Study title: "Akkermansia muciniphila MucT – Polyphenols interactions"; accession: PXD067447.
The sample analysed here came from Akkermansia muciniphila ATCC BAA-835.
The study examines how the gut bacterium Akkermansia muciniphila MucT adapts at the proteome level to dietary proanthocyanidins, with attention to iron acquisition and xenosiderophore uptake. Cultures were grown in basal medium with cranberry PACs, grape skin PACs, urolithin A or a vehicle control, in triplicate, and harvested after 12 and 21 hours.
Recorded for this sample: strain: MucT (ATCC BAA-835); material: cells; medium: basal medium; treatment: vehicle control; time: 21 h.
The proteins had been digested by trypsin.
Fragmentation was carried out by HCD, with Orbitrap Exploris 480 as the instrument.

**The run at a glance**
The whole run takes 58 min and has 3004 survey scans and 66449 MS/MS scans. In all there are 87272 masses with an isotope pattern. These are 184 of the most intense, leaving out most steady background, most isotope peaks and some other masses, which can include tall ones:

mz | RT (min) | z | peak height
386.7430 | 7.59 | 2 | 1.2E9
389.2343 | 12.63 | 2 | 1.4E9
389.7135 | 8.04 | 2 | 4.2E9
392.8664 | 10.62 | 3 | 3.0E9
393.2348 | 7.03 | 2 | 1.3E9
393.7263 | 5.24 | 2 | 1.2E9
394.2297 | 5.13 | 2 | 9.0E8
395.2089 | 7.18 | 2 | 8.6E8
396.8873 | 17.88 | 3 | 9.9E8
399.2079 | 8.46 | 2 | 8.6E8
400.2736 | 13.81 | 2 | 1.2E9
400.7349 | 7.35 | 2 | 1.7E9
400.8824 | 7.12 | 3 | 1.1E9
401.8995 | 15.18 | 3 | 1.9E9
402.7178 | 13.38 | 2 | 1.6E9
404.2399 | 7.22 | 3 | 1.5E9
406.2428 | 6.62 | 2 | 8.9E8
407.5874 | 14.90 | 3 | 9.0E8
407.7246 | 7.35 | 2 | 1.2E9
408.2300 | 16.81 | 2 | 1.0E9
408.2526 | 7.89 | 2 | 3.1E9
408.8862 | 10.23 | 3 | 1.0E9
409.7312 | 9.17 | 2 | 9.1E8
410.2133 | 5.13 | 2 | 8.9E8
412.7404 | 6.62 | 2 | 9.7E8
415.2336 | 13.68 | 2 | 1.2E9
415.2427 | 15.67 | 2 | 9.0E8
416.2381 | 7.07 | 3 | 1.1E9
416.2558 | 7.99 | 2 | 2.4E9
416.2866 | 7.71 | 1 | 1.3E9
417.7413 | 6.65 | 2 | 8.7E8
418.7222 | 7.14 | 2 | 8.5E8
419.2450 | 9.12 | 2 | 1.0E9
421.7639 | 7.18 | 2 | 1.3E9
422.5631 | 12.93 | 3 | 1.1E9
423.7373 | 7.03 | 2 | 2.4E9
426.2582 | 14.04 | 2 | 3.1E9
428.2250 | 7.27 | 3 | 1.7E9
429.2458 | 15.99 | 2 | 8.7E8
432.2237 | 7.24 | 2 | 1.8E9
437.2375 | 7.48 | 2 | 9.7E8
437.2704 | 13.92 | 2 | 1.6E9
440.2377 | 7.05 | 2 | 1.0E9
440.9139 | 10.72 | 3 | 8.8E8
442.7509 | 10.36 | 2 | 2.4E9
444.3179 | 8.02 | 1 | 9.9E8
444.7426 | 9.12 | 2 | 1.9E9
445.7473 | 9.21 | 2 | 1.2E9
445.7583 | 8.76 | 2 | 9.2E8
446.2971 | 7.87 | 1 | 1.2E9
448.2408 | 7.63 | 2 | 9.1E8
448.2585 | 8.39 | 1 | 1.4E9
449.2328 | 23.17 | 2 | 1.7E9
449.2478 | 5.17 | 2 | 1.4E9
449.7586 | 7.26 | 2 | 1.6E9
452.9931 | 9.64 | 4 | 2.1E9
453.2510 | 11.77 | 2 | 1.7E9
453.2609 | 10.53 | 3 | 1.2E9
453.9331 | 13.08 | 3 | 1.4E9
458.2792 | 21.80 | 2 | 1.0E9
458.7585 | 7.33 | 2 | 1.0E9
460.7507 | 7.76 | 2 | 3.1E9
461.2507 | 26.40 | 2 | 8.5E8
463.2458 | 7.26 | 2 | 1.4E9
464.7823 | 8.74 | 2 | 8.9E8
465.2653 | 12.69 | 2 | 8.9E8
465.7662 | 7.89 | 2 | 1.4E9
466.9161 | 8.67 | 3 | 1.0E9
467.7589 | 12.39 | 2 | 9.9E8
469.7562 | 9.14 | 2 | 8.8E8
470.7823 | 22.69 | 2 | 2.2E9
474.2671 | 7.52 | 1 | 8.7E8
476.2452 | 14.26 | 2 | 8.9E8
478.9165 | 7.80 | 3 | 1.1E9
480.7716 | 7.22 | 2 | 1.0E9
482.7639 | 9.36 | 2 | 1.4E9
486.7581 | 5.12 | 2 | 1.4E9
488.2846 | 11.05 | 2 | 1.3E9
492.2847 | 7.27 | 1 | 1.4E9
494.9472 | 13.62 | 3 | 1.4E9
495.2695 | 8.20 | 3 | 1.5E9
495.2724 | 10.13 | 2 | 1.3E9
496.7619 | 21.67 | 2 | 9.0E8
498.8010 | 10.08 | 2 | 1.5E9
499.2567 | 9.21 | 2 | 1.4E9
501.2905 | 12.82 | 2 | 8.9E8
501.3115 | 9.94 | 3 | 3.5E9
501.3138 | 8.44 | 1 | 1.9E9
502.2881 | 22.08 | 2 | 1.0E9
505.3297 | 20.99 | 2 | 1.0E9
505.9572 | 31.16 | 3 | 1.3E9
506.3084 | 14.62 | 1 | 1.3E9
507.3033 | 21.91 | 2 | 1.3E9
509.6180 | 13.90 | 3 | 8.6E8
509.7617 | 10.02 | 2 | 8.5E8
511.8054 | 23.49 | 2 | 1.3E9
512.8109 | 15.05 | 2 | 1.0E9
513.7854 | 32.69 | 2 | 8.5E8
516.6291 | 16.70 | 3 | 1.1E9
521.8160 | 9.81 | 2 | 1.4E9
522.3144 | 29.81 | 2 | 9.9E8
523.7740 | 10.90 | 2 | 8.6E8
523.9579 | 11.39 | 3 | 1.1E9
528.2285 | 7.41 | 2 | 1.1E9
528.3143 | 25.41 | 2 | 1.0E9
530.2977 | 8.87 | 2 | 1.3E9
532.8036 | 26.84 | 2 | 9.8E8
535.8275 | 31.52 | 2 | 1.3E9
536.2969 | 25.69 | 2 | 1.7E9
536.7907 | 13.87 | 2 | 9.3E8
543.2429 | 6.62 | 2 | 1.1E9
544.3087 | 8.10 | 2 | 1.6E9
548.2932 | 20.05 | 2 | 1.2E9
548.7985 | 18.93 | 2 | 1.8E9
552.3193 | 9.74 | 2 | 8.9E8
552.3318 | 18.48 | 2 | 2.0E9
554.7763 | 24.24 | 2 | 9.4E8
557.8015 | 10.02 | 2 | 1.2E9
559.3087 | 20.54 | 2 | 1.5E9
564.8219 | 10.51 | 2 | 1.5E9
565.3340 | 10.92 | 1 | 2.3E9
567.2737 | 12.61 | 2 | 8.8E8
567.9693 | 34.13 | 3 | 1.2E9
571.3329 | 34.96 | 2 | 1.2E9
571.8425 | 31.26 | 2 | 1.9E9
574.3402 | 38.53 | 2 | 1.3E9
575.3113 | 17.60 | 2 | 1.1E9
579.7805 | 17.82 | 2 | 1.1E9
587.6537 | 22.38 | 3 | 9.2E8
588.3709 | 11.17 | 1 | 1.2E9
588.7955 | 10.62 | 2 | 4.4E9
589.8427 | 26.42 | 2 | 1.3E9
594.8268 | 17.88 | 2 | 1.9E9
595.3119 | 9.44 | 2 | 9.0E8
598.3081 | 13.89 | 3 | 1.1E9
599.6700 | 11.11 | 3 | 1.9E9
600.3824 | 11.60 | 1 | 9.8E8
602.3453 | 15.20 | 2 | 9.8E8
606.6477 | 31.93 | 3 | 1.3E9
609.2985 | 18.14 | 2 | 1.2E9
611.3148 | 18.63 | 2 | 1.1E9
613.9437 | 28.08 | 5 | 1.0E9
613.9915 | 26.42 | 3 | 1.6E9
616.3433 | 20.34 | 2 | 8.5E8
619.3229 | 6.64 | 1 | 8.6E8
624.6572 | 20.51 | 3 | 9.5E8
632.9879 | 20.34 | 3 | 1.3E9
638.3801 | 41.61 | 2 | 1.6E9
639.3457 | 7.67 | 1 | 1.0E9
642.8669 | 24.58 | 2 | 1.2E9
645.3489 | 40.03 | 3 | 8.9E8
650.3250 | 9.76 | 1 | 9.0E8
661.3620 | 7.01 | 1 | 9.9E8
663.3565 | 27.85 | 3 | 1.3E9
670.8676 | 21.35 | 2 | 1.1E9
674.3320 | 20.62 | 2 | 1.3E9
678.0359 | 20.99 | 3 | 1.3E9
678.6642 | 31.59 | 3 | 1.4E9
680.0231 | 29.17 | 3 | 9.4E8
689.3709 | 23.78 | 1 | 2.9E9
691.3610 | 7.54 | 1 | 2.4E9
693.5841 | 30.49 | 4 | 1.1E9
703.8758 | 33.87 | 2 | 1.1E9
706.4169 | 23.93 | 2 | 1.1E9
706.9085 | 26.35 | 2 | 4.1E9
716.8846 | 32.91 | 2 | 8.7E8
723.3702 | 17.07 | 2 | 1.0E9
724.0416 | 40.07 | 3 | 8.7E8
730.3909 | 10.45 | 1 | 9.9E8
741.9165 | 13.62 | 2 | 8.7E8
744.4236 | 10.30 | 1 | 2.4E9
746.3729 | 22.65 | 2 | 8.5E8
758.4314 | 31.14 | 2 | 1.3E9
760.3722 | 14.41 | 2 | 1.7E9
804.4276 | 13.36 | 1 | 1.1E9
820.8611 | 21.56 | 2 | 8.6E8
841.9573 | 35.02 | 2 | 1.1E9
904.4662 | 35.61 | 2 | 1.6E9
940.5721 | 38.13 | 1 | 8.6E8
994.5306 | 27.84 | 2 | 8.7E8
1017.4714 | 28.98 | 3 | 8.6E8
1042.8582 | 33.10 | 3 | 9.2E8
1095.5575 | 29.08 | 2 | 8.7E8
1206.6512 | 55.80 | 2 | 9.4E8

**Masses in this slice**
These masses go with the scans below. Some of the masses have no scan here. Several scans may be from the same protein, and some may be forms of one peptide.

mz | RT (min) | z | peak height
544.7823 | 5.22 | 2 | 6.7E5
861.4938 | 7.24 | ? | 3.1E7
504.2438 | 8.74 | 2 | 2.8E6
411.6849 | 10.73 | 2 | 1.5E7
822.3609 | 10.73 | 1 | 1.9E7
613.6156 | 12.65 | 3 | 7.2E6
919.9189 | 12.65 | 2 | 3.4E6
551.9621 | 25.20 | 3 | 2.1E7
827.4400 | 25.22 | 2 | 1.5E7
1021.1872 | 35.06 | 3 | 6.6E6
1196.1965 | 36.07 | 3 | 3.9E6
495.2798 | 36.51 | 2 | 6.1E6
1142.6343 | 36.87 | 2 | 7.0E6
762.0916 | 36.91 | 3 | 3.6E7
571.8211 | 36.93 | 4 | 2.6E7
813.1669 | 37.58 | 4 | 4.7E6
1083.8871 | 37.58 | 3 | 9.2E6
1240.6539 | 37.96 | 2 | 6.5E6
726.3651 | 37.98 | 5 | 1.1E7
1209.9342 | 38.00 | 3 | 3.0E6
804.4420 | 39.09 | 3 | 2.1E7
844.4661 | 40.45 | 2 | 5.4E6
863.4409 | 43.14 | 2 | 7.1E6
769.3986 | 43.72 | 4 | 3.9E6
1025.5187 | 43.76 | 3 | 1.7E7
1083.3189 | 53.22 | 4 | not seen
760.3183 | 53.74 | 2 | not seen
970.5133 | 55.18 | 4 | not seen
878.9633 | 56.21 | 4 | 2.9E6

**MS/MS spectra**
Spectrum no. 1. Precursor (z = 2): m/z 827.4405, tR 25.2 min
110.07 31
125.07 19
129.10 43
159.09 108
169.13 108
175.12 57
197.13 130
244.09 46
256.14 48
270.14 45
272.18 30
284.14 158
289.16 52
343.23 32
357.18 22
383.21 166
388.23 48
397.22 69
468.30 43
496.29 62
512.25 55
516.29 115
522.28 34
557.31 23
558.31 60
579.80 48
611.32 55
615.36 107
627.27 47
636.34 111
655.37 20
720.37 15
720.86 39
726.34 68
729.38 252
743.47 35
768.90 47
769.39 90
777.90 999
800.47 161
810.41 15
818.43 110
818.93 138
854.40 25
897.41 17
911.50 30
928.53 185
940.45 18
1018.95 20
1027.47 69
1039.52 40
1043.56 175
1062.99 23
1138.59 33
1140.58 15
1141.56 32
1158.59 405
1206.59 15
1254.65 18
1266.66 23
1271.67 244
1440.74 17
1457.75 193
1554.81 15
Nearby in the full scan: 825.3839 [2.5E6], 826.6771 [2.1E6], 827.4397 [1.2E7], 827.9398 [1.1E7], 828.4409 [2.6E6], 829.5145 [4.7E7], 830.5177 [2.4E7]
Peak assignments:
y13++ 777.90
y10 1158.59
y12++ 729.38
y11 1271.67
y12 1457.75
y8 928.53
y9 1043.56
b3 383.21
y7 800.47
internal PW 284.14
precursor-NH3++ 818.93
b2 197.13
y4 516.29
y11++ 636.34
precursor-H2O++ 818.43
a2 169.13
imm. W 159.09
y5 615.36
y13-NH3++ 769.39
internal PWI 397.22
b6 726.34
b4 496.29
y1 175.12
b5 611.32
internal PWID 512.25
y2 289.16
y3 388.23
internal PW-CO 256.14
y10++ 579.80
y13-H2O++ 768.90
internal PWIDD 627.27
internal DQ 244.09
a4 468.30
b9 1039.52
y12-NH3++ 720.86
y9++ 522.28
b10 1138.59
y10-NH3 1141.56
y8-NH3 911.50
b7 854.40
y11-NH3 1254.65
y12-H2O++ 720.37
y13 1554.81
y10-H2O 1140.58
Candidates, best first:
1. VPWIDDQGKVQVNR: secure
From: Glutamate dehydrogenase (Amuc_2051, B2UP90)

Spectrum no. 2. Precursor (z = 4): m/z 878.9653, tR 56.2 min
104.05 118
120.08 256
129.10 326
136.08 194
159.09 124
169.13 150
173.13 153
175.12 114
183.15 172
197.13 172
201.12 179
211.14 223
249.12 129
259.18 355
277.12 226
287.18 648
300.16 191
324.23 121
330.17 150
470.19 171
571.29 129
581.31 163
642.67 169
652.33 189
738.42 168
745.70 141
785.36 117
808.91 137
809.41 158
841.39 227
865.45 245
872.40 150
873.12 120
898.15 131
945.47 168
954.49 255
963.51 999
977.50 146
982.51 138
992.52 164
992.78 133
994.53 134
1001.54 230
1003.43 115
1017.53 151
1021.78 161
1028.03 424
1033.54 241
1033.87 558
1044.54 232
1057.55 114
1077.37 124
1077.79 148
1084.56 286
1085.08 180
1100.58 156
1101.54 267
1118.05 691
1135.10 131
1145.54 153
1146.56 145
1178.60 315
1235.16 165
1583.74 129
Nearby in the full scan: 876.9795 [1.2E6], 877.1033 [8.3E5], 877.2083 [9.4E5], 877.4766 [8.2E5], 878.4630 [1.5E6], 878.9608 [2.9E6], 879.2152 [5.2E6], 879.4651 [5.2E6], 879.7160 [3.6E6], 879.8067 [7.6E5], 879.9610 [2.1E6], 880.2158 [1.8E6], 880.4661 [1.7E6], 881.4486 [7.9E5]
Peak assignments:
y17++ 963.51
y18++ 1028.03
y21++ 1178.60
y19++ 1084.56
imm. F 120.08
y17-H2O++ 954.49
y15++ 865.45
b9 1044.54
b2 277.12
imm. Y 136.08
y17+++ 642.67
y6 738.42
b8 945.47
y22++ 1235.16
y14++ isotope 809.41
y8 982.51
y14++ 808.91
y20++ 1135.10
b5-H2O 571.29
a2 249.12
y1 175.12
Candidates, best first:
1. EFIQAVQEVLSTIEPVLAANSKYEDHAILER: probable
From: Glutamate dehydrogenase (Amuc_2051, B2UP90)

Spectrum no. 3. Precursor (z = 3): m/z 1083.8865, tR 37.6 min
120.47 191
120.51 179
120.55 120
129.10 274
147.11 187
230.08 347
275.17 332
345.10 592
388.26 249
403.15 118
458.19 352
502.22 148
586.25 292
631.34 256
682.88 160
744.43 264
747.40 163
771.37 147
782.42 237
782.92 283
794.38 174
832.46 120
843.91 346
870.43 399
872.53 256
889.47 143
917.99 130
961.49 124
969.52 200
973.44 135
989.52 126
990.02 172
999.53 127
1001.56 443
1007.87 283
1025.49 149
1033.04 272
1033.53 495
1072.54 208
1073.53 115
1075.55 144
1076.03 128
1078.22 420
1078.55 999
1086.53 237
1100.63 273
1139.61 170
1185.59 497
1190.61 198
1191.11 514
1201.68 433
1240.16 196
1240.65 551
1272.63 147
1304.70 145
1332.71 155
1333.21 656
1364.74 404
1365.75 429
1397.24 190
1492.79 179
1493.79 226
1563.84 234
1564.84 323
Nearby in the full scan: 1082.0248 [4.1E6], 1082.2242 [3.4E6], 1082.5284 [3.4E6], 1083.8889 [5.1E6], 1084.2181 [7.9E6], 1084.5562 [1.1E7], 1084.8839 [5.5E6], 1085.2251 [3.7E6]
Peak assignments:
b3 345.10
y24++ isotope 1240.65
y23++ isotope 1191.11
b11 1185.59
y20++ isotope 1033.53
y9 1001.56
y11 1201.68
y12 isotope 1365.75
y12 1364.74
b8 870.43
b4 458.19
b2 230.08
b17++ 843.91
y3 275.17
y14 isotope 1564.84
b5 586.25
y14++ isotope 782.92
y1-H2O 129.10
y10 1100.63
y20++ 1033.04
y7 744.43
y6 631.34
y8 872.53
y4 388.26
y14++ 782.42
b10 1086.53
y14 1563.84
y23++ 1190.61
y24++ 1240.16
y1 147.11
b16++ 794.38
y19++ isotope 990.02
y12++ 682.88
y26++ 1332.71
b7 771.37
b12 1272.63
b9 973.44
y19++ 989.52
Candidates, best first:
1. NDDLQGKVCLVSGSGNVAQYTVEKLNELGAK: secure
From: Glutamate dehydrogenase (Amuc_2051, B2UP90)

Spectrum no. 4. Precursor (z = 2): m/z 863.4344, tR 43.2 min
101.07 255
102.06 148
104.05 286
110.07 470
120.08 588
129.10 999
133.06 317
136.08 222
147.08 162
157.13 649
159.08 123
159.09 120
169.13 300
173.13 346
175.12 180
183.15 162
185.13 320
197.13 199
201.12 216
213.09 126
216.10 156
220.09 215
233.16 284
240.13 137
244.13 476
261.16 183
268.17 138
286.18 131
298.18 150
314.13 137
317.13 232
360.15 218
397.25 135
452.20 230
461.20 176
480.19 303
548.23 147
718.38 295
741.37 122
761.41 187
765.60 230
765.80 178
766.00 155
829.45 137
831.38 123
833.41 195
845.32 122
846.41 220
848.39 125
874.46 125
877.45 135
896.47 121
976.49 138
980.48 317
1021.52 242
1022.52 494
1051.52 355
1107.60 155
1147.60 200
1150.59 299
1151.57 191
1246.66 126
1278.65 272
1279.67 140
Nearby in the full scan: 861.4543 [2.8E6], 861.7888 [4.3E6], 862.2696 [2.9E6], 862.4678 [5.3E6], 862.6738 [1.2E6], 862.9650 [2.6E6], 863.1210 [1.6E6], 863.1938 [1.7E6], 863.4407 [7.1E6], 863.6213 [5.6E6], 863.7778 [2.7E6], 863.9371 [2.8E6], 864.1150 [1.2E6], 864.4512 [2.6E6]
Peak assignments:
y1 133.06
b4 480.19
b12++ 718.38
imm. Q 101.07
b3 317.13
a4 452.20
imm. Y 136.08
y2 220.09
y7 761.41
imm. W 159.09
Candidates, best first:
1. VCNYVSWIKQTIASN: probable
From: Serine protease 1 (PRSS1, P00760, Bos taurus), a common contaminant

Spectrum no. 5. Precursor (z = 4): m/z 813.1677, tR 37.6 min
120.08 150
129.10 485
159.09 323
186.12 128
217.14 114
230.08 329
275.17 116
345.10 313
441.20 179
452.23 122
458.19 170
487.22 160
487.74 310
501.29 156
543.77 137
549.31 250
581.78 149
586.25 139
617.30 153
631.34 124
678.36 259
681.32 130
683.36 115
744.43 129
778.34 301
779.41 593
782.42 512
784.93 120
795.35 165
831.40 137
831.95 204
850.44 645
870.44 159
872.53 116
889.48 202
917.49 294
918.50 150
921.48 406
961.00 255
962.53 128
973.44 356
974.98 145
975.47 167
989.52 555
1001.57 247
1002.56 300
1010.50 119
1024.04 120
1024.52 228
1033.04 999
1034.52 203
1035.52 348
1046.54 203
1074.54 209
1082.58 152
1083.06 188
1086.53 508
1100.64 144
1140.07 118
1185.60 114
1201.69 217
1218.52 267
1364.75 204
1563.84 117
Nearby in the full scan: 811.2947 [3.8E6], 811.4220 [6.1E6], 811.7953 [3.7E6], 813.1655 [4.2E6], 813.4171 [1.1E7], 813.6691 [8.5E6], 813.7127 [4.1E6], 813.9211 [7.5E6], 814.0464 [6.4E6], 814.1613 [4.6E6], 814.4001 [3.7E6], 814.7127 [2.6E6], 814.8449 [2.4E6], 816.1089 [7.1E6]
Same neutral mass as scan 3, at another charge and at about the same time. Recurring here: scan 3's y9, y10, y11, y12, y14, y14++, y19++ and y20++.
Peak assignments:
y20++ 1033.04
y19++ 989.52
y14++ 782.42
b10 1086.53
y1-H2O 129.10
b9 973.44
b2 230.08
b3 345.10
y17++ 917.49
y18++ 961.00
y9 1001.57
y20-NH3++ 1024.52
y11 1201.69
y12 1364.75
y15++ 831.95
b4 458.19
b9++ 487.22
b8 870.44
y9++ 501.29
y21++ 1082.58
y10 1100.64
b5 586.25
b10++ 543.77
y7 744.43
internal GK 186.12
y6 631.34
y20-H2O++ 1024.04
y14 1563.84
y8 872.53
y3 275.17
b11 1185.60
Candidates, best first:
1. NDDLQGKVCLVSGSGNVAQYTVEKLNELGAK: secure
From: Glutamate dehydrogenase (Amuc_2051, B2UP90)
Probable co-eluting peptide: DGKYGEQPDLDWNAATEFINR [z=3] - y4 549.31, y5 678.36, b7 778.34, y6 779.41, y7 850.44, y8 921.48, y9 1035.52, b11 1218.52

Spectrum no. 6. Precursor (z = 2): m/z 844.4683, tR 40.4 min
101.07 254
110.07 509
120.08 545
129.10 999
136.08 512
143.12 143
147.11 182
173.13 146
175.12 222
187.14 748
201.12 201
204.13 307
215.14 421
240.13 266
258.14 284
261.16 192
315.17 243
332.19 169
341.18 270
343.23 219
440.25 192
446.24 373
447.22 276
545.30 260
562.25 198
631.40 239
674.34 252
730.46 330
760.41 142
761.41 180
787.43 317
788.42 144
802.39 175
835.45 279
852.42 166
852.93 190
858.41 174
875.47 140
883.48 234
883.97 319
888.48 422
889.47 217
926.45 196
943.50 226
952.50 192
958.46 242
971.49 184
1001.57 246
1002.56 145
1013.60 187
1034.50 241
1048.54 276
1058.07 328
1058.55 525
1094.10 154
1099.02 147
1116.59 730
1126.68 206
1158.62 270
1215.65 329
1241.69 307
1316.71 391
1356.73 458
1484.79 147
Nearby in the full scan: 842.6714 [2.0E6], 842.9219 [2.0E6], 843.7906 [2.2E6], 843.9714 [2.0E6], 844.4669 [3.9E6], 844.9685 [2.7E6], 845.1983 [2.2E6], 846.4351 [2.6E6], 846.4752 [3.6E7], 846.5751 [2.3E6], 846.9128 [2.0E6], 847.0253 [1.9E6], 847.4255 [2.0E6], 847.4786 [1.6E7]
Peak assignments:
y1-H2O 129.10
a2 187.14
imm. F 120.08
b11 1356.73
b2 215.14
b6 730.46
y2 204.13
b10 1241.69
precursor-H2O++ 835.45
y4 447.22
imm. Q 101.07
y3-NH3 315.17
y8 958.46
b5 631.40
b9 1126.68
y5 562.25
b8 1013.60
y1 147.11
y3 332.19
b12 1484.79
Candidates, best first:
1. TILFRVPWIDDQGK: probable
From: Glutamate dehydrogenase (Amuc_2051, B2UP90)
Probable co-eluting peptide: ISGLTVDLTLEVGQGGK [z=2] - b2 201.12, b3 258.14, y3 261.16, y5 446.24, y6 545.30, y7 674.34, y8 787.43, y9 888.48, y10 1001.57, y11 1116.59, y12 1215.65, y13 1316.71

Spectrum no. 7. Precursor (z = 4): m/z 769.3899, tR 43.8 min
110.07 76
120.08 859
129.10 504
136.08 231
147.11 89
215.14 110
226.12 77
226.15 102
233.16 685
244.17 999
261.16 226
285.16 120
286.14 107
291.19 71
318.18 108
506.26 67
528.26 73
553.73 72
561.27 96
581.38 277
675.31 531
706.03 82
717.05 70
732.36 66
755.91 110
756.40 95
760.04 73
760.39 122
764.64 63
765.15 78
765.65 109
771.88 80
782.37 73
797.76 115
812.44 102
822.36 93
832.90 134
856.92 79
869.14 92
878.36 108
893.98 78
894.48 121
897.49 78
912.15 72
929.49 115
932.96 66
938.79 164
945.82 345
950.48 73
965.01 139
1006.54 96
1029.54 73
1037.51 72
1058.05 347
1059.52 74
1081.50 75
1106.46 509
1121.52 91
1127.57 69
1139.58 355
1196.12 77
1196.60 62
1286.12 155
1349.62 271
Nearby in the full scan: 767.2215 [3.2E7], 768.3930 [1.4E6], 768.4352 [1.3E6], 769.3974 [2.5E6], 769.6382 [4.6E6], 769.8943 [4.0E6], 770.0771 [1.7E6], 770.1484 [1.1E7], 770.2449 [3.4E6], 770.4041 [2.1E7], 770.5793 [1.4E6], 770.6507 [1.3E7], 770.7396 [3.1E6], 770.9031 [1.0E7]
Peak assignments:
y2 244.17
imm. F 120.08
a2 233.16
y14++ 675.31
y1-H2O 129.10
y14 1349.62
b2 261.16
y27+++ 938.79
y17++ 832.90
internal LT 215.14
b3 318.18
y2-H2O 226.15
y12++ 561.27
b13++ 756.40
y8 822.36
y12 1121.52
y1 147.11
y16++ 782.37
internal PMGGGK 528.26
y22++ 1127.57
y4 506.26
y19++ 932.96
Candidates, best first:
1. FLGFEQVFKNSLTTLPMGGGKGGSDFDPK: probable
From: Glutamate dehydrogenase (Amuc_2051, B2UP90)

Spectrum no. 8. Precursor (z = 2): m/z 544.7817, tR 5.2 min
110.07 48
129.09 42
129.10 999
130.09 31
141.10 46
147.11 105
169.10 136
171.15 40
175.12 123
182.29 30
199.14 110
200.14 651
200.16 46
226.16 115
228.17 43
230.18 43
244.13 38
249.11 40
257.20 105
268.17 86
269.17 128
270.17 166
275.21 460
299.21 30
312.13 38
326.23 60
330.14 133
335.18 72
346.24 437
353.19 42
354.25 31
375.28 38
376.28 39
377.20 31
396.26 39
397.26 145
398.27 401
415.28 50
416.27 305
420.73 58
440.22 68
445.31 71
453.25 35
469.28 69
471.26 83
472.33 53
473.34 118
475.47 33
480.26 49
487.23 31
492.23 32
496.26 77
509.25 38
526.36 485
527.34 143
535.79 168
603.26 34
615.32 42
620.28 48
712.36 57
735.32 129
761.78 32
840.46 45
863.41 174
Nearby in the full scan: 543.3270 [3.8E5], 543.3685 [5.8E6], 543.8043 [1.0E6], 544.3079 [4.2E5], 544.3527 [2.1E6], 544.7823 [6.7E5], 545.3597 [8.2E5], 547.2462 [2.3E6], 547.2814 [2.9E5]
Peak assignments: no assignments
Candidates, best first: unassigned

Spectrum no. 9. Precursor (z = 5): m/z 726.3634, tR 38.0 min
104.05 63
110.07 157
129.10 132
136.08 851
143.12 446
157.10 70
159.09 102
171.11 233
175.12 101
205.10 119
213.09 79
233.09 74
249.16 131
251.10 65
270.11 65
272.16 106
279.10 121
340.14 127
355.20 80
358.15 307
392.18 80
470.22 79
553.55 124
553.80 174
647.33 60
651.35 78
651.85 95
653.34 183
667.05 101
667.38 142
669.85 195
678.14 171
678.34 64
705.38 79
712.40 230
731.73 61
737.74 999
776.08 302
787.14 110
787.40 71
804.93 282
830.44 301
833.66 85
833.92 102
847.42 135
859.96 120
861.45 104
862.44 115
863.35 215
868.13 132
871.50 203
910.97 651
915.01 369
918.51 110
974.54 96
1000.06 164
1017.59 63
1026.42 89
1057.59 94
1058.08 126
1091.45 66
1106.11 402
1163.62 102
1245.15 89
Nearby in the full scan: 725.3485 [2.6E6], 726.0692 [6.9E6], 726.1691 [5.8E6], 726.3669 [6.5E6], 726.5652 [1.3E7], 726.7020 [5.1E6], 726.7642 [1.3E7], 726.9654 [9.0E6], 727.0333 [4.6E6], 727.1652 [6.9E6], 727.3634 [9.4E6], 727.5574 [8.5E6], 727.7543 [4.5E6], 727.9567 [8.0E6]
Peak assignments:
y19+++ 737.74
imm. Y 136.08
a2 143.12
y19++ 1106.11
y15++ 915.01
y20+++ 776.08
y21+++ 830.44
b2 171.11
b9 863.35
y14++ 871.50
y17++ 1000.06
y17+++ isotope 667.38
y22+++ 868.13
internal YD 279.10
internal TM-CO 205.10
y7 918.51
b3 272.16
imm. W 159.09
y20++ 1163.62
y1 175.12
y17+++ 667.05
y18++ 1057.59
b10 1026.42
y21++ 1245.15
internal PEK 355.20
internal IYD 392.18
internal DP 213.09
internal PDGIS 470.22
y18+++ 705.38
internal TM 233.09
internal PDG 270.11
internal YD-CO 251.10
y8 1017.59
imm. M 104.05
Candidates, best first:
1. AVTMSDSNGYIYDPDGISPEKLAWVMELKNKR: probable
From: Glutamate dehydrogenase (Amuc_2051, B2UP90)

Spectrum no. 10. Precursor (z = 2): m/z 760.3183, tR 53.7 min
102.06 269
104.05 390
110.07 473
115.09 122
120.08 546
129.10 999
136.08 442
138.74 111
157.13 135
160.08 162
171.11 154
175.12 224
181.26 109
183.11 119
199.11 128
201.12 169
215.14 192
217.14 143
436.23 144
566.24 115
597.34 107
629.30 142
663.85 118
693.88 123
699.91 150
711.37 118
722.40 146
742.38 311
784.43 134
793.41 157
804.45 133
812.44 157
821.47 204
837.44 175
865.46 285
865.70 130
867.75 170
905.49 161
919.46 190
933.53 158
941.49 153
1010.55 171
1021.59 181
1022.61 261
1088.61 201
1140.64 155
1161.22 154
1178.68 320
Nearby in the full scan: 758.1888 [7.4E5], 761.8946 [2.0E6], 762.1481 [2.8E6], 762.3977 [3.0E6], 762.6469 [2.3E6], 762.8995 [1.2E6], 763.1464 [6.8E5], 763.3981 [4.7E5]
Peak assignments: no assignments
Candidates, best first: no reliable match

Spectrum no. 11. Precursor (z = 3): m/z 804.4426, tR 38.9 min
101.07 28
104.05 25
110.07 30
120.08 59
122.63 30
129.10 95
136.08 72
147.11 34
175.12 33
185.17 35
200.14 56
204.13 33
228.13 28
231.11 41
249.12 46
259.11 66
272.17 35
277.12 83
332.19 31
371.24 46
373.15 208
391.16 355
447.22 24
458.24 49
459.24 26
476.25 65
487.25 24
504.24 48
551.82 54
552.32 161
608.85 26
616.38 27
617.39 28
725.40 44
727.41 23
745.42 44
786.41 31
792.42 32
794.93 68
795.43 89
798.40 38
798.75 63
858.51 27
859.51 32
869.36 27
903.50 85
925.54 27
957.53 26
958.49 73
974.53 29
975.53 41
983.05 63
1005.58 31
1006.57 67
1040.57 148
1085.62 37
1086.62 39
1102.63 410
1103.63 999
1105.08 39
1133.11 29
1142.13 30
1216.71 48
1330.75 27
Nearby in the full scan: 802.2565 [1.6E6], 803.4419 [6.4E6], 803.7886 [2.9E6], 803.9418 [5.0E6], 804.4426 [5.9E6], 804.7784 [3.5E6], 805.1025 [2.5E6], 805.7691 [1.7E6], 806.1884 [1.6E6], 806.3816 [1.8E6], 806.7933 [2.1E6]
Relative to scan 6, this peptide measures about 723.38 Da heavier. Recurring here: scan 6's y1, y2, y3 and y4.
Peak assignments:
b17++ 1040.57
y1-H2O 129.10
b16++ 983.05
imm. F 120.08
a2 185.17
y1 147.11
y2 204.13
y3 332.19
b19++ 1133.11
imm. Q 101.07
b15++ 925.54
y4 447.22
Candidates, best first:
1. IVEPERTILFRVPWIDDQGK: probable
From: Glutamate dehydrogenase (Amuc_2051, B2UP90)
Probable co-eluting peptide: EFNIPFLEAERLK [z=2] - b2 277.12, b3 391.16, b4 504.24, y5 616.38, y6 745.42, y7 858.51, y9 1102.63

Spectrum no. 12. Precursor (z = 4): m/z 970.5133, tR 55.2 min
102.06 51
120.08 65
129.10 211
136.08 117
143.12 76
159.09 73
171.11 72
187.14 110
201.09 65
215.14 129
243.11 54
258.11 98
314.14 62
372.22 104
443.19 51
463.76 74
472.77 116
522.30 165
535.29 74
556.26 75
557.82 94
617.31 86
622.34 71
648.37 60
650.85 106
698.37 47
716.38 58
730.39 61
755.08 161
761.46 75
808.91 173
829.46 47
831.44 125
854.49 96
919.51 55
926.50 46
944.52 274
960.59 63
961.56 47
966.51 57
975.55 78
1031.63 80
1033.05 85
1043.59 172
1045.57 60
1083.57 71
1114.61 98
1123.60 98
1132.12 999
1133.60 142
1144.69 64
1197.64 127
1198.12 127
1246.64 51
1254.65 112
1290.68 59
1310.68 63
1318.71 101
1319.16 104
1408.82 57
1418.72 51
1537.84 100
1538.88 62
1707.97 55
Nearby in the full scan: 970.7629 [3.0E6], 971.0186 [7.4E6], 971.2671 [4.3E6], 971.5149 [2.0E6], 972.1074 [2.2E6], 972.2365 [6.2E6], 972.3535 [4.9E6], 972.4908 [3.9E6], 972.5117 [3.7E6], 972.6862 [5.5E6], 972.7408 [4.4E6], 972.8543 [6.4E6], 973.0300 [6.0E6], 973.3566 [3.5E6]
Peak assignments:
y21++ 1132.12
b9 944.52
y1-H2O 129.10
b16++ 808.91
b10 1043.59
b10++ 522.30
y21+++ 755.08
b2 215.14
y22++ 1197.64
b8 831.44
imm. Y 136.08
b9++ 472.77
y23++ 1254.65
a2 187.14
b13++ 650.85
y4 372.22
y14 1537.84
internal AEG 258.11
y21-NH3++ 1123.60
b11 1114.61
y16++ 854.49
b11++ 557.82
y19++ 1033.05
y10 1031.63
y18++ 975.55
internal VA-CO 143.12
internal PTDLE 556.26
y7 761.46
y5 535.29
b9-H2O++ 463.76
internal VA 171.11
y20++ 1083.57
b12++ 622.34
internal AE 201.09
y11 1144.69
y9 960.59
internal PTD 314.14
b7 730.39
y6 648.37
y13 1408.82
y16 1707.97
internal GAN 243.11
imm. E 102.06
y27++ 1418.72
b9-H2O 926.50
Candidates, best first:
1. TLIKNGCTLVAEGANMPTDLEGIETYLAAKILYGPAK: secure
From: Glutamate dehydrogenase (Amuc_2051, B2UP90)

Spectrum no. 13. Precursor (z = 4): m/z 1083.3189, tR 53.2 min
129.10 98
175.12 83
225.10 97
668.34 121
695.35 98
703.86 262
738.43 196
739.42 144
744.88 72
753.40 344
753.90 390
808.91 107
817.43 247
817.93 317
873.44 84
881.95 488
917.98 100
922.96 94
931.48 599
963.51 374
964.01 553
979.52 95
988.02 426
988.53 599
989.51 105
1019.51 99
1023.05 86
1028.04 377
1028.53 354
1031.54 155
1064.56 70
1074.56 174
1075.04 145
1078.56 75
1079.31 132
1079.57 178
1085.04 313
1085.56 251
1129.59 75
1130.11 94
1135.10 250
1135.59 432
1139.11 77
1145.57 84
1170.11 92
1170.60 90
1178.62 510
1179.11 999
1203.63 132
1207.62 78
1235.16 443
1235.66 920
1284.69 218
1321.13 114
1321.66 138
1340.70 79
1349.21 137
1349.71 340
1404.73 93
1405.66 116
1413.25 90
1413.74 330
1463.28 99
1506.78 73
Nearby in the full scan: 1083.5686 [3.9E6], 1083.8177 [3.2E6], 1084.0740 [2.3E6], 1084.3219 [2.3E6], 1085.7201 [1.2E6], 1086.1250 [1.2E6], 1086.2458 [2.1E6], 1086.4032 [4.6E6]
Compared with scan 2, the neutral mass is about 817.41 Da heavier. The peaks in common include that scan's y1, y6, y14++, y17++, y18++, y20++, y21++ and y22++.
Peak assignments:
y21++ isotope 1179.11
y22++ isotope 1235.66
b16++ 931.48
b17++ isotope 988.53
y17++ isotope 964.01
y21++ 1178.62
b15++ 881.95
y22++ 1235.16
b17++ 988.02
b13++ isotope 753.90
y18++ 1028.04
y17++ 963.51
b13++ 753.40
y24++ isotope 1349.71
b14++ isotope 817.93
b12++ 703.86
y20++ 1135.10
b14++ 817.43
y23++ 1284.69
y6 738.43
y29+++ 1079.57
b18++ 1031.54
y24++ 1349.21
b11++ 668.34
y14++ 808.91
y18-NH3++ 1019.51
b12-NH3++ 695.35
internal HS 225.10
b17-NH3++ 979.52
b16-NH3++ 922.96
b20-NH3++ 1130.11
y25-NH3++ 1404.73
y21-NH3++ 1170.11
y25++ 1413.25
b15-NH3++ 873.44
y9 1145.57
y1 175.12
y24-NH3++ 1340.70
b10 1207.62
b20-H2O++ 1129.59
b13-NH3++ 744.88
Candidates, best first:
1. AKHSHEKEFIQAVQEVLSTIEPVLAANSKYEDHAILER: probable
From: Glutamate dehydrogenase (Amuc_2051, B2UP90)

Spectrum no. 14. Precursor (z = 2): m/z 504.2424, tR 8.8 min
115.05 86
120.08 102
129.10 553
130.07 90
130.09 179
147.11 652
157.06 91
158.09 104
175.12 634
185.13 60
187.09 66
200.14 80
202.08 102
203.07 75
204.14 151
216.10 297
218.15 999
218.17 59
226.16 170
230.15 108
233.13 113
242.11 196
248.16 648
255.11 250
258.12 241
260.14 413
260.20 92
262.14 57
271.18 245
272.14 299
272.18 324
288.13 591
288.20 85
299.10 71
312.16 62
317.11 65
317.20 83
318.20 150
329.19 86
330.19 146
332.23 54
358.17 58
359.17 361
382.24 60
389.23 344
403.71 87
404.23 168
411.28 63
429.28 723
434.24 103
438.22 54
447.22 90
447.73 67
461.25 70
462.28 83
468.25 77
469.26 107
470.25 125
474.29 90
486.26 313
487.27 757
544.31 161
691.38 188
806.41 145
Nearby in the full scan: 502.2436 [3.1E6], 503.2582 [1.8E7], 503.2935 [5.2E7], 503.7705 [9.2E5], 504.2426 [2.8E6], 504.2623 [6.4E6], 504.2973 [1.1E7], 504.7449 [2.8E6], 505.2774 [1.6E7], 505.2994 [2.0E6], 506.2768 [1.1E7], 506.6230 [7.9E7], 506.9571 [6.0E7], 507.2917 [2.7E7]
Peak assignments:
y4 429.28
y1 147.11
y1-H2O 129.10
y6 691.38
y1-NH3 130.09
y5 544.31
y2 204.14
y7 806.41
imm. F 120.08
b3 202.08
y8++ 447.22
y7++ 403.71
b2 115.05
b4-H2O 299.10
b4 317.11
y4-H2O 411.28
y8-H2O++ 438.22
y3 332.23
Candidates, best first:
1. GGSDFDPKGK: secure
From: Glutamate dehydrogenase (Amuc_2051, B2UP90)

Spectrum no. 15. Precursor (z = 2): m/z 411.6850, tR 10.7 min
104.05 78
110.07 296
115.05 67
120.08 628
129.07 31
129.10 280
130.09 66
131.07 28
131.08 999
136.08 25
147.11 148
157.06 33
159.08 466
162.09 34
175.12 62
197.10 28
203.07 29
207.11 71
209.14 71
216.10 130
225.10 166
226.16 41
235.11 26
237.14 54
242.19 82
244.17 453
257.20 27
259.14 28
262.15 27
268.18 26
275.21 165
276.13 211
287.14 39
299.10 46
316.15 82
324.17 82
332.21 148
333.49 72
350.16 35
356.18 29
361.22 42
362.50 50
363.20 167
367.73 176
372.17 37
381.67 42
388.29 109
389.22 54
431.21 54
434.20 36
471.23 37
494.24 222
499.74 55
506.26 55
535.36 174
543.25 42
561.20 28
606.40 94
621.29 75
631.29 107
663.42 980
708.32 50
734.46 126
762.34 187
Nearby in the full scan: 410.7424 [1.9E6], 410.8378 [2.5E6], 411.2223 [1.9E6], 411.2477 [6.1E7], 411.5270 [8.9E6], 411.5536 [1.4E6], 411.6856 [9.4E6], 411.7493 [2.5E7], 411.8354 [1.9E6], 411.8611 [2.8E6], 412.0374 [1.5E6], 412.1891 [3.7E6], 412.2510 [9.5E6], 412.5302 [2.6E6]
Relative to scan 14, this peptide measures about 185.11 Da lighter. Recurring here: scan 14's b2 and y1. Moved by the same mass: that scan's y4 to 244.17 (y2 here), y6 to 506.26 (y4 here), y7 to 621.29 (y5 here).
Peak assignments:
imm. F 120.08
y2 244.17
y1-H2O 129.10
y1 147.11
y5 621.29
b2 115.05
y1-NH3 130.09
y4 506.26
y6 708.32
b4-H2O 299.10
y2-H2O 226.16
b6-H2O 561.20
Candidates, best first:
1. GGSDFDPK: secure
From: Glutamate dehydrogenase (Amuc_2051, B2UP90)
Probable co-eluting peptide: FSHVMHMTSR [z=3] - y1 175.12, b2 235.11, y2 262.15, y3 363.20, b3 372.17, b4 471.23, y4 494.24, y5 631.29, y6 762.34

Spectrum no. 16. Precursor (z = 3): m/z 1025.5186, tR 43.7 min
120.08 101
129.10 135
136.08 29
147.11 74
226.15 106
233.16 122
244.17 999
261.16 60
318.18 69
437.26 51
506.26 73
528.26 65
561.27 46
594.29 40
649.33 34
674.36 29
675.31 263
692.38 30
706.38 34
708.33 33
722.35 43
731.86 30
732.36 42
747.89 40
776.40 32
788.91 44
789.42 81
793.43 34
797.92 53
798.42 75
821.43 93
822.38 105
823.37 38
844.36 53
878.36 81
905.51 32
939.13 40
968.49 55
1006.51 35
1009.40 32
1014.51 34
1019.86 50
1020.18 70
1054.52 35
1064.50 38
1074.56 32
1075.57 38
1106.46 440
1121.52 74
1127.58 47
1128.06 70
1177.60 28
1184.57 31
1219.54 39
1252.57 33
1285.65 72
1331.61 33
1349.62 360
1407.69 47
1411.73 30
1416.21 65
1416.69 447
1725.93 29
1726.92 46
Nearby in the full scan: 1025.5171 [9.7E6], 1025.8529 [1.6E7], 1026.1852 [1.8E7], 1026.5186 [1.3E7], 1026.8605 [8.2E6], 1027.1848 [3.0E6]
Same neutral mass as scan 7, in a different charge state and at about the same time. The peaks in common include that scan's y1, y2, y4, y12, y12++, y14, y14++ and y22++.
Peak assignments:
y2 244.17
y14 1349.62
y14++ 675.31
y1-H2O 129.10
a2 233.16
y2-H2O 226.15
imm. F 120.08
b7 821.43
b14-NH3++ 798.42
y1 147.11
y12 1121.52
y4 506.26
b3 318.18
internal PMGGGK 528.26
b27++ 1416.21
b2 261.16
b8 968.49
b14-H2O++ 797.92
precursor-NH3+++ 1019.86
y22++ 1127.58
y27++ 1407.69
y12++ 561.27
b6 722.35
y15++ isotope 732.36
b13-NH3++ 747.89
b5 594.29
y11 1064.50
b20-NH3++ 1054.52
b11++ 649.33
a7 793.43
y6 708.33
y13 1252.57
y14-H2O 1331.61
y15++ 731.86
b15 1725.93
Candidates, best first:
1. FLGFEQVFKNSLTTLPMGGGKGGSDFDPK: secure
From: Glutamate dehydrogenase (Amuc_2051, B2UP90)

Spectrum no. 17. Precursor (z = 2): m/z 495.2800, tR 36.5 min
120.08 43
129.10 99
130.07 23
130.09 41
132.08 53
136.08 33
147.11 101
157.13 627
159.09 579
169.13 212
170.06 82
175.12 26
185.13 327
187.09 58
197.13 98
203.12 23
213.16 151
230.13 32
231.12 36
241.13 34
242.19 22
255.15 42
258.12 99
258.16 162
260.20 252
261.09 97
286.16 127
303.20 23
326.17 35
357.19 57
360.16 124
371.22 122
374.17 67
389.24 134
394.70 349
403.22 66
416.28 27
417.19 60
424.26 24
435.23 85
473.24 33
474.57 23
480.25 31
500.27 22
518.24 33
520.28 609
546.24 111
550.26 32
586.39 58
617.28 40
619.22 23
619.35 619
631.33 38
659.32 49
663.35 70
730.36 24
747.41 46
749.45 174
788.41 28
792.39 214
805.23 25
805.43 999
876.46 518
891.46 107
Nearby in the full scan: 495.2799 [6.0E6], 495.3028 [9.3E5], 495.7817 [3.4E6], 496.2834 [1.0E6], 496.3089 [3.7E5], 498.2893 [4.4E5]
Peak assignments:
y6 805.43
a2 157.13
y5 619.35
y4 520.28
imm. W 159.09
y7 876.46
y6-NH3++ 394.70
b2 185.13
y2 260.20
internal WV-CO 258.16
y3 389.24
internal WV 286.16
internal VME 360.16
internal WVME 546.24
y1 147.11
y1-H2O 129.10
internal AW 258.12
internal ME 261.09
internal MEL 374.17
y6++ 403.22
internal WVM 417.19
internal AWV 357.19
y1-NH3 130.09
internal VM 231.12
internal VMEL 473.24
internal AW-CO 230.13
b6 730.36
internal VM-CO 203.12
y2-H2O 242.19
Candidates, best first:
1. LAWVMELK: secure
From: Glutamate dehydrogenase (Amuc_2051, B2UP90)

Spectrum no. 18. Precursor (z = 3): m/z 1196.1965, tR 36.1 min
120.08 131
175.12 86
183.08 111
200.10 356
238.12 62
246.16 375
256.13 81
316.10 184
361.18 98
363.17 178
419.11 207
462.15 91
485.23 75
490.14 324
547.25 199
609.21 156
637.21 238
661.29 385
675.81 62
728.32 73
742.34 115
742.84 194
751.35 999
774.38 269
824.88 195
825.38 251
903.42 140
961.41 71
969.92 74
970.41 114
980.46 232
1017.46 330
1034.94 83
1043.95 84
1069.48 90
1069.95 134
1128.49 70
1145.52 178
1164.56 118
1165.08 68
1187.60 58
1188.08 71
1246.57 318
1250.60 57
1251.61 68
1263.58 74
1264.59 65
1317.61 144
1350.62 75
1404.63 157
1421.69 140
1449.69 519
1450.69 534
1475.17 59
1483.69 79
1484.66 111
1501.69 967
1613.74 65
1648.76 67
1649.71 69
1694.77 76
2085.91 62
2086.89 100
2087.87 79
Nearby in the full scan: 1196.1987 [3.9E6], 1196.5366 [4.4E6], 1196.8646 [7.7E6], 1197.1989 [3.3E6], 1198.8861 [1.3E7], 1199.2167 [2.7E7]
Peak assignments:
y14++ 751.35
y14 1501.69
b12 isotope 1450.69
b12 1449.69
y6 661.29
y2 246.16
b2 200.10
y9 1017.46
internal PCDCA 490.14
y11 1246.57
y7 774.38
b14++ 825.38
internal PCDCAF 637.21
b8 980.46
internal PCDC 419.11
y5 547.25
y15++ 824.88
y14-NH3++ 742.84
internal PCD 316.10
y10 1145.52
b3 363.17
y13 1404.63
y12 1317.61
y8 903.42
a12 1421.69
imm. F 120.08
y14-H2O++ 742.34
y14-NH3 1484.66
b2-NH3 183.08
b18 isotope 2086.89
y3 361.18
y1 175.12
b18-NH3++ 1034.94
internal PSA 256.13
y14-H2O 1483.69
b11 1350.62
internal QNEI 485.23
b17++ 969.92
b17-NH3++ 961.41
y10-NH3 1128.49
y15 1648.76
b11++ 675.81
internal PSA-H2O 238.12
b18 2085.91
Candidates, best first:
1. AQYFEGQRPWSVPCDCAFPSATQNEINGEDAR: secure
From: Glutamate dehydrogenase (Amuc_2051, B2UP90)

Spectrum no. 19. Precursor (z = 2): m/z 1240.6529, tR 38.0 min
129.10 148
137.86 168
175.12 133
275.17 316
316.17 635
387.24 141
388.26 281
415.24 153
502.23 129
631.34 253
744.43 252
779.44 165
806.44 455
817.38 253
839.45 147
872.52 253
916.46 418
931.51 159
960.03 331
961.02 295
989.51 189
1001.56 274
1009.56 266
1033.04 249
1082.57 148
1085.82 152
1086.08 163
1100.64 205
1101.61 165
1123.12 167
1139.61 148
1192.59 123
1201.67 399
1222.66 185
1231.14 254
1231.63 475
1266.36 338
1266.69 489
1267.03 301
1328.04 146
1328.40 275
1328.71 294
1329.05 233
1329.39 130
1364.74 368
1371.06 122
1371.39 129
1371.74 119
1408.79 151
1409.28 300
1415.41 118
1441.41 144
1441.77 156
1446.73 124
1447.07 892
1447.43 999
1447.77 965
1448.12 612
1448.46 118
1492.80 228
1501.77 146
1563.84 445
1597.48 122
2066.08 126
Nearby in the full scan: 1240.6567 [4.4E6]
Peak assignments:
b3 316.17
precursor-NH3++ 1231.63
y14 1563.84
b10 916.46
y11 1201.67
y12 1364.74
y3 275.17
y18++ 961.02
y4 388.26
y9 1001.56
precursor-H2O++ 1231.14
y8 872.52
y6 631.34
b9 817.38
y7 744.43
y20++ 1033.04
y13 1492.80
y10 1100.64
y19++ 989.51
b4 415.24
y1-H2O 129.10
y21++ 1082.57
a4 387.24
Candidates, best first:
1. VCLVSGSGNVAQYTVEKLNELGAK at M+1: secure
From: Glutamate dehydrogenase (Amuc_2051, B2UP90)

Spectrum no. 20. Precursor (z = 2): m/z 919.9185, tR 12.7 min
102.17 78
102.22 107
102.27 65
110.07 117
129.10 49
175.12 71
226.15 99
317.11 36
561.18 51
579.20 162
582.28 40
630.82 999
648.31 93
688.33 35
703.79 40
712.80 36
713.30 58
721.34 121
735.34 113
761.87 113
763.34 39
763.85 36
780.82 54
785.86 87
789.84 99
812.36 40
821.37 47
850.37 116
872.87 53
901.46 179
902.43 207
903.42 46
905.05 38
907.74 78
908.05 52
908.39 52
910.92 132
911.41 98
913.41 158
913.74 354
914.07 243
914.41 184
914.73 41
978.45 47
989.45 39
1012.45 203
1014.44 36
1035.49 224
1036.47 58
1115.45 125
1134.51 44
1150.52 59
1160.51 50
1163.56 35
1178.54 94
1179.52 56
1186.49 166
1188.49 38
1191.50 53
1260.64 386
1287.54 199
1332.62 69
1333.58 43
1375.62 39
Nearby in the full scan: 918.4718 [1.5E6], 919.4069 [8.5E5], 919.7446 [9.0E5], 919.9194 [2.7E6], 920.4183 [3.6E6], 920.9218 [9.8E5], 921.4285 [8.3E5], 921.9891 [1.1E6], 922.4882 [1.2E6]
Relative to scan 14, this peptide measures about 831.35 Da heavier. Recurring here: that scan's b4. Moved by the same mass: that scan's y1 to 978.45 (y8 here), y2 to 1035.49 (y9 here), y4 to 1260.64 (y11 here).
Peak assignments:
y11++ 630.82
y11 1260.64
y9 1035.49
b13-H2O 1287.54
b6 579.20
precursor-H2O++ 910.92
y7 850.37
y13++ 761.87
internal PK 226.15
precursor-NH3++ 911.41
y5 648.31
y1 175.12
b6-H2O 561.18
y8 978.45
y10++ 582.28
y6 763.34
b10 989.45
b4 317.11
y12++ 688.33
Candidates, best first:
1. GGSDFDPKGKSDNEVMR: secure
From: Glutamate dehydrogenase (Amuc_2051, B2UP90)
Probable co-eluting peptide: LRKCQNCGSSTPGHTACPNCGTYTTR [z=3] - b8 903.42, y9 1012.45, y10 1115.45, b11 1178.54, y11 1186.49, b13 1332.62

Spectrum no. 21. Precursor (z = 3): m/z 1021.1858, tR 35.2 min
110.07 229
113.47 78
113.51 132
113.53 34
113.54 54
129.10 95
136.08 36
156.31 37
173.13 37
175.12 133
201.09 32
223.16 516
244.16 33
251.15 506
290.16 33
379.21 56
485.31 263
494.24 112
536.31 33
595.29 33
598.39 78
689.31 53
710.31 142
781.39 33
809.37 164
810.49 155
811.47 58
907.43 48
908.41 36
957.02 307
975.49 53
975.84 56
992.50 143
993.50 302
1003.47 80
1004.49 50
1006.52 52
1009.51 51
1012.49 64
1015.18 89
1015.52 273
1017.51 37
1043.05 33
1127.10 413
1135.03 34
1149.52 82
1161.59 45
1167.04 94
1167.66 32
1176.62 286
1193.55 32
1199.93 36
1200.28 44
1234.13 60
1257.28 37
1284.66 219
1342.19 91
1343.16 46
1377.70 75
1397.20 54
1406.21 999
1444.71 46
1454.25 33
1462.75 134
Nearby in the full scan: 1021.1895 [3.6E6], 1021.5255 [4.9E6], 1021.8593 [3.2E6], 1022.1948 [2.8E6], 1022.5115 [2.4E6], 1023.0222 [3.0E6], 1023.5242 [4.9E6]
Peak assignments:
y27++ 1406.21
a2 223.16
b2 251.15
y21++ 1127.10
y17++ 957.02
y22++ 1176.62
precursor-NH3+++ 1015.52
imm. H 110.07
y24++ 1284.66
b8 809.37
b7 710.31
y28++ 1462.75
y1 175.12
b5 494.24
y25++ 1342.19
precursor-H2O+++ 1015.18
b12 1149.52
y26++ 1377.70
y23++ 1234.13
b4 379.21
y27-H2O++ 1397.20
imm. Y 136.08
b3-H2O 290.16
y28-NH3++ 1454.25
y6-NH3 781.39
y19++ 1043.05
b6 595.29
Candidates, best first:
1. HIGADTDVPAGDIGVGGREIGYLFGQYKR: probable
From: Glutamate dehydrogenase (Amuc_2051, B2UP90)

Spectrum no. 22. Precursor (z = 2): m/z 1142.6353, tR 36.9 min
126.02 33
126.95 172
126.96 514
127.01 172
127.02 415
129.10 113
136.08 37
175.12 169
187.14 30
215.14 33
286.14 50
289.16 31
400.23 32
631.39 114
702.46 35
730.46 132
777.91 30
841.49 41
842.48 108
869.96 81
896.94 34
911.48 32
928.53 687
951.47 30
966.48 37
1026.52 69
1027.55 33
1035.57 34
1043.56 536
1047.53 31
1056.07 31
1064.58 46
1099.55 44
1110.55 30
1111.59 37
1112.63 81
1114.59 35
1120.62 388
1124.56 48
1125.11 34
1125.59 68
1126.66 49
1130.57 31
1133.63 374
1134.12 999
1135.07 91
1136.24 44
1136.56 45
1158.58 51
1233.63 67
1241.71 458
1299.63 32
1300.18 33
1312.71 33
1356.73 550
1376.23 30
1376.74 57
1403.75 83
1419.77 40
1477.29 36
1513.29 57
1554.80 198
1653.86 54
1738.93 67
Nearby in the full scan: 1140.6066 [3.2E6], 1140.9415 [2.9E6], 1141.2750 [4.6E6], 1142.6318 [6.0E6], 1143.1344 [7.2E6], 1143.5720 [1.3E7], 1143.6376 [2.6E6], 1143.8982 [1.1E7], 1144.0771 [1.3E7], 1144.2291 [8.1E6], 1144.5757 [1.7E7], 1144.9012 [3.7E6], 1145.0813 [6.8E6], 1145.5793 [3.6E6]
Compared with scan 6, this peptide measures about 596.33 Da heavier. The peaks in common include that scan's b2, b5, b6, b10 and b11. Moved by the same mass: that scan's y3 to 928.53 (y8 here), y4 to 1043.56 (y9 here), y5 to 1158.58 (y10 here), y8 to 1554.80 (y13 here).
Peak assignments:
precursor-NH3++ 1134.12
y8 928.53
b11 1356.73
y9 1043.56
b10 1241.71
precursor-H2O++ 1133.63
y13 1554.80
y1 175.12
b6 730.46
b5 631.39
y9-NH3 1026.52
y14 1653.86
y10 1158.58
a6 702.46
y17++ 1035.57
b2 215.14
y2 289.16
a2 187.14
y13++ 777.91
Candidates, best first:
1. TILFRVPWIDDQGKVQVNR: probable
From: Glutamate dehydrogenase (Amuc_2051, B2UP90)

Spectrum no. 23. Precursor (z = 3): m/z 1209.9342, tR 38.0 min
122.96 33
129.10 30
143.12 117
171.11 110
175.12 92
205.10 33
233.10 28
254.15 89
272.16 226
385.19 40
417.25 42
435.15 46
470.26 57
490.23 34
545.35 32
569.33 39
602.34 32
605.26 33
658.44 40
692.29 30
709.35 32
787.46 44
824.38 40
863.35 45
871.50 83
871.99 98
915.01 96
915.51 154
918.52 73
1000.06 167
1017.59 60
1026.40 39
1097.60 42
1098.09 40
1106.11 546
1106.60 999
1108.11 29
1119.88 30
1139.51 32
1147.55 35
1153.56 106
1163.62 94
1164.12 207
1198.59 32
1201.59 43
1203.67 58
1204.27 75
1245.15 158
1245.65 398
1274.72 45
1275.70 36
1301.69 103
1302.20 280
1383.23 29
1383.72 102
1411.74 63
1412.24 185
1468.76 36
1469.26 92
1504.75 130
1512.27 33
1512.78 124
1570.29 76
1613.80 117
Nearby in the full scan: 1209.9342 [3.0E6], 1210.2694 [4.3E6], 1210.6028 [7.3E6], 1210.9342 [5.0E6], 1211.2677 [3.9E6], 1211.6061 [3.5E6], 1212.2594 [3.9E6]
Same neutral mass as scan 9, at another charge and at about the same time. Shared peaks include that scan's y7, y8, y14++, y15++, y17++, y19++, y20++ and y21++.
Peak assignments:
y19++ 1106.11
y21++ isotope 1245.65
y22++ isotope 1302.20
b3 272.16
y20++ isotope 1164.12
y24++ isotope 1412.24
y17++ 1000.06
y21++ 1245.15
y15++ isotope 915.51
a2 143.12
b2 171.11
y22++ 1301.69
y14++ isotope 871.99
y15++ 915.01
y20++ 1163.62
y1 175.12
y25++ isotope 1469.26
b3-H2O 254.15
y14++ 871.50
precursor-NH3+++ 1204.27
y7 918.52
y24++ 1411.74
y8 1017.59
y9 1203.67
internal TMSD 435.15
b9 863.35
y10 1274.72
y19-NH3++ 1097.60
y3 417.25
y5 658.44
b4-H2O 385.19
b10 1026.40
y25++ 1468.76
b5 490.23
internal TM-CO 205.10
y26++ 1512.27
b6 605.26
y4 545.35
b11 1139.51
y9++ 602.34
b7 692.29
y23++ 1383.23
internal TM 233.10
Candidates, best first:
1. AVTMSDSNGYIYDPDGISPEKLAWVMELKNKR: secure
From: Glutamate dehydrogenase (Amuc_2051, B2UP90)

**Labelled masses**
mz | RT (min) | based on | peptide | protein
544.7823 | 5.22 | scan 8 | unlabelled | -
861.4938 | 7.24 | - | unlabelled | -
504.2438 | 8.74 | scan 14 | GGSDFDPKGK | Glutamate dehydrogenase (B2UP90)
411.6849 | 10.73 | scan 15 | GGSDFDPK | Glutamate dehydrogenase (B2UP90)
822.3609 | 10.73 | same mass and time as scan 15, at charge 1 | GGSDFDPK | Glutamate dehydrogenase (B2UP90)
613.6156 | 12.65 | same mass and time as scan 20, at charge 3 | GGSDFDPKGKSDNEVMR | Glutamate dehydrogenase (B2UP90)
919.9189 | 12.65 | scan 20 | GGSDFDPKGKSDNEVMR | Glutamate dehydrogenase (B2UP90)
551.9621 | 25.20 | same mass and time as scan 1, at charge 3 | VPWIDDQGKVQVNR | Glutamate dehydrogenase (B2UP90)
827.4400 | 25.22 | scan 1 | VPWIDDQGKVQVNR | Glutamate dehydrogenase (B2UP90)
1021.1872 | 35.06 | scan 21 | HIGADTDVPAGDIGVGGREIGYLFGQYKR | Glutamate dehydrogenase (B2UP90)
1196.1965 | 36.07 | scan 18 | AQYFEGQRPWSVPCDCAFPSATQNEINGEDAR | Glutamate dehydrogenase (B2UP90)
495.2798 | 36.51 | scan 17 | LAWVMELK | Glutamate dehydrogenase (B2UP90)
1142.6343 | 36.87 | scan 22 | TILFRVPWIDDQGKVQVNR | Glutamate dehydrogenase (B2UP90)
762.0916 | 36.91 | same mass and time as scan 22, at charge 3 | TILFRVPWIDDQGKVQVNR | Glutamate dehydrogenase (B2UP90)
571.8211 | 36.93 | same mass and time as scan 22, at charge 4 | TILFRVPWIDDQGKVQVNR | Glutamate dehydrogenase (B2UP90)
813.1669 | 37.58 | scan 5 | NDDLQGKVCLVSGSGNVAQYTVEKLNELGAK | Glutamate dehydrogenase (B2UP90)
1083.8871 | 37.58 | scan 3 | NDDLQGKVCLVSGSGNVAQYTVEKLNELGAK | Glutamate dehydrogenase (B2UP90)
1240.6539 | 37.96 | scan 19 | VCLVSGSGNVAQYTVEKLNELGAK at M+1 | Glutamate dehydrogenase (B2UP90)
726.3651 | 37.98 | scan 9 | AVTMSDSNGYIYDPDGISPEKLAWVMELKNKR | Glutamate dehydrogenase (B2UP90)
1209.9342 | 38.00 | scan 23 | AVTMSDSNGYIYDPDGISPEKLAWVMELKNKR | Glutamate dehydrogenase (B2UP90)
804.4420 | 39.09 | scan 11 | IVEPERTILFRVPWIDDQGK | Glutamate dehydrogenase (B2UP90)
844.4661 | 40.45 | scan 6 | TILFRVPWIDDQGK | Glutamate dehydrogenase (B2UP90)
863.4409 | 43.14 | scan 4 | VCNYVSWIKQTIASN | PRSS1 of Bos taurus, a contaminant
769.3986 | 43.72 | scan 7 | FLGFEQVFKNSLTTLPMGGGKGGSDFDPK | Glutamate dehydrogenase (B2UP90)
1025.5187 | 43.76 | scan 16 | FLGFEQVFKNSLTTLPMGGGKGGSDFDPK | Glutamate dehydrogenase (B2UP90)
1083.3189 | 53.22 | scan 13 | AKHSHEKEFIQAVQEVLSTIEPVLAANSKYEDHAILER | Glutamate dehydrogenase (B2UP90)
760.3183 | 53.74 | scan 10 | unlabelled | -
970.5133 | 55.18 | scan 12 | TLIKNGCTLVAEGANMPTDLEGIETYLAAKILYGPAK | Glutamate dehydrogenase (B2UP90)
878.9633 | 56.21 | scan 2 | EFIQAVQEVLSTIEPVLAANSKYEDHAILER | Glutamate dehydrogenase (B2UP90)

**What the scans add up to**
- Scans 1, 2, 3, 5, 6, 7, 9, 11, 12, 13, 14, 15, 16, 17, 18, 19, 20, 21, 22 and 23: 17 peptides of Glutamate dehydrogenase (Amuc_2051, B2UP90). These scans cover residues 15-77, 107-144, 156-184, 226-288 and 302-370 of its 451 residues.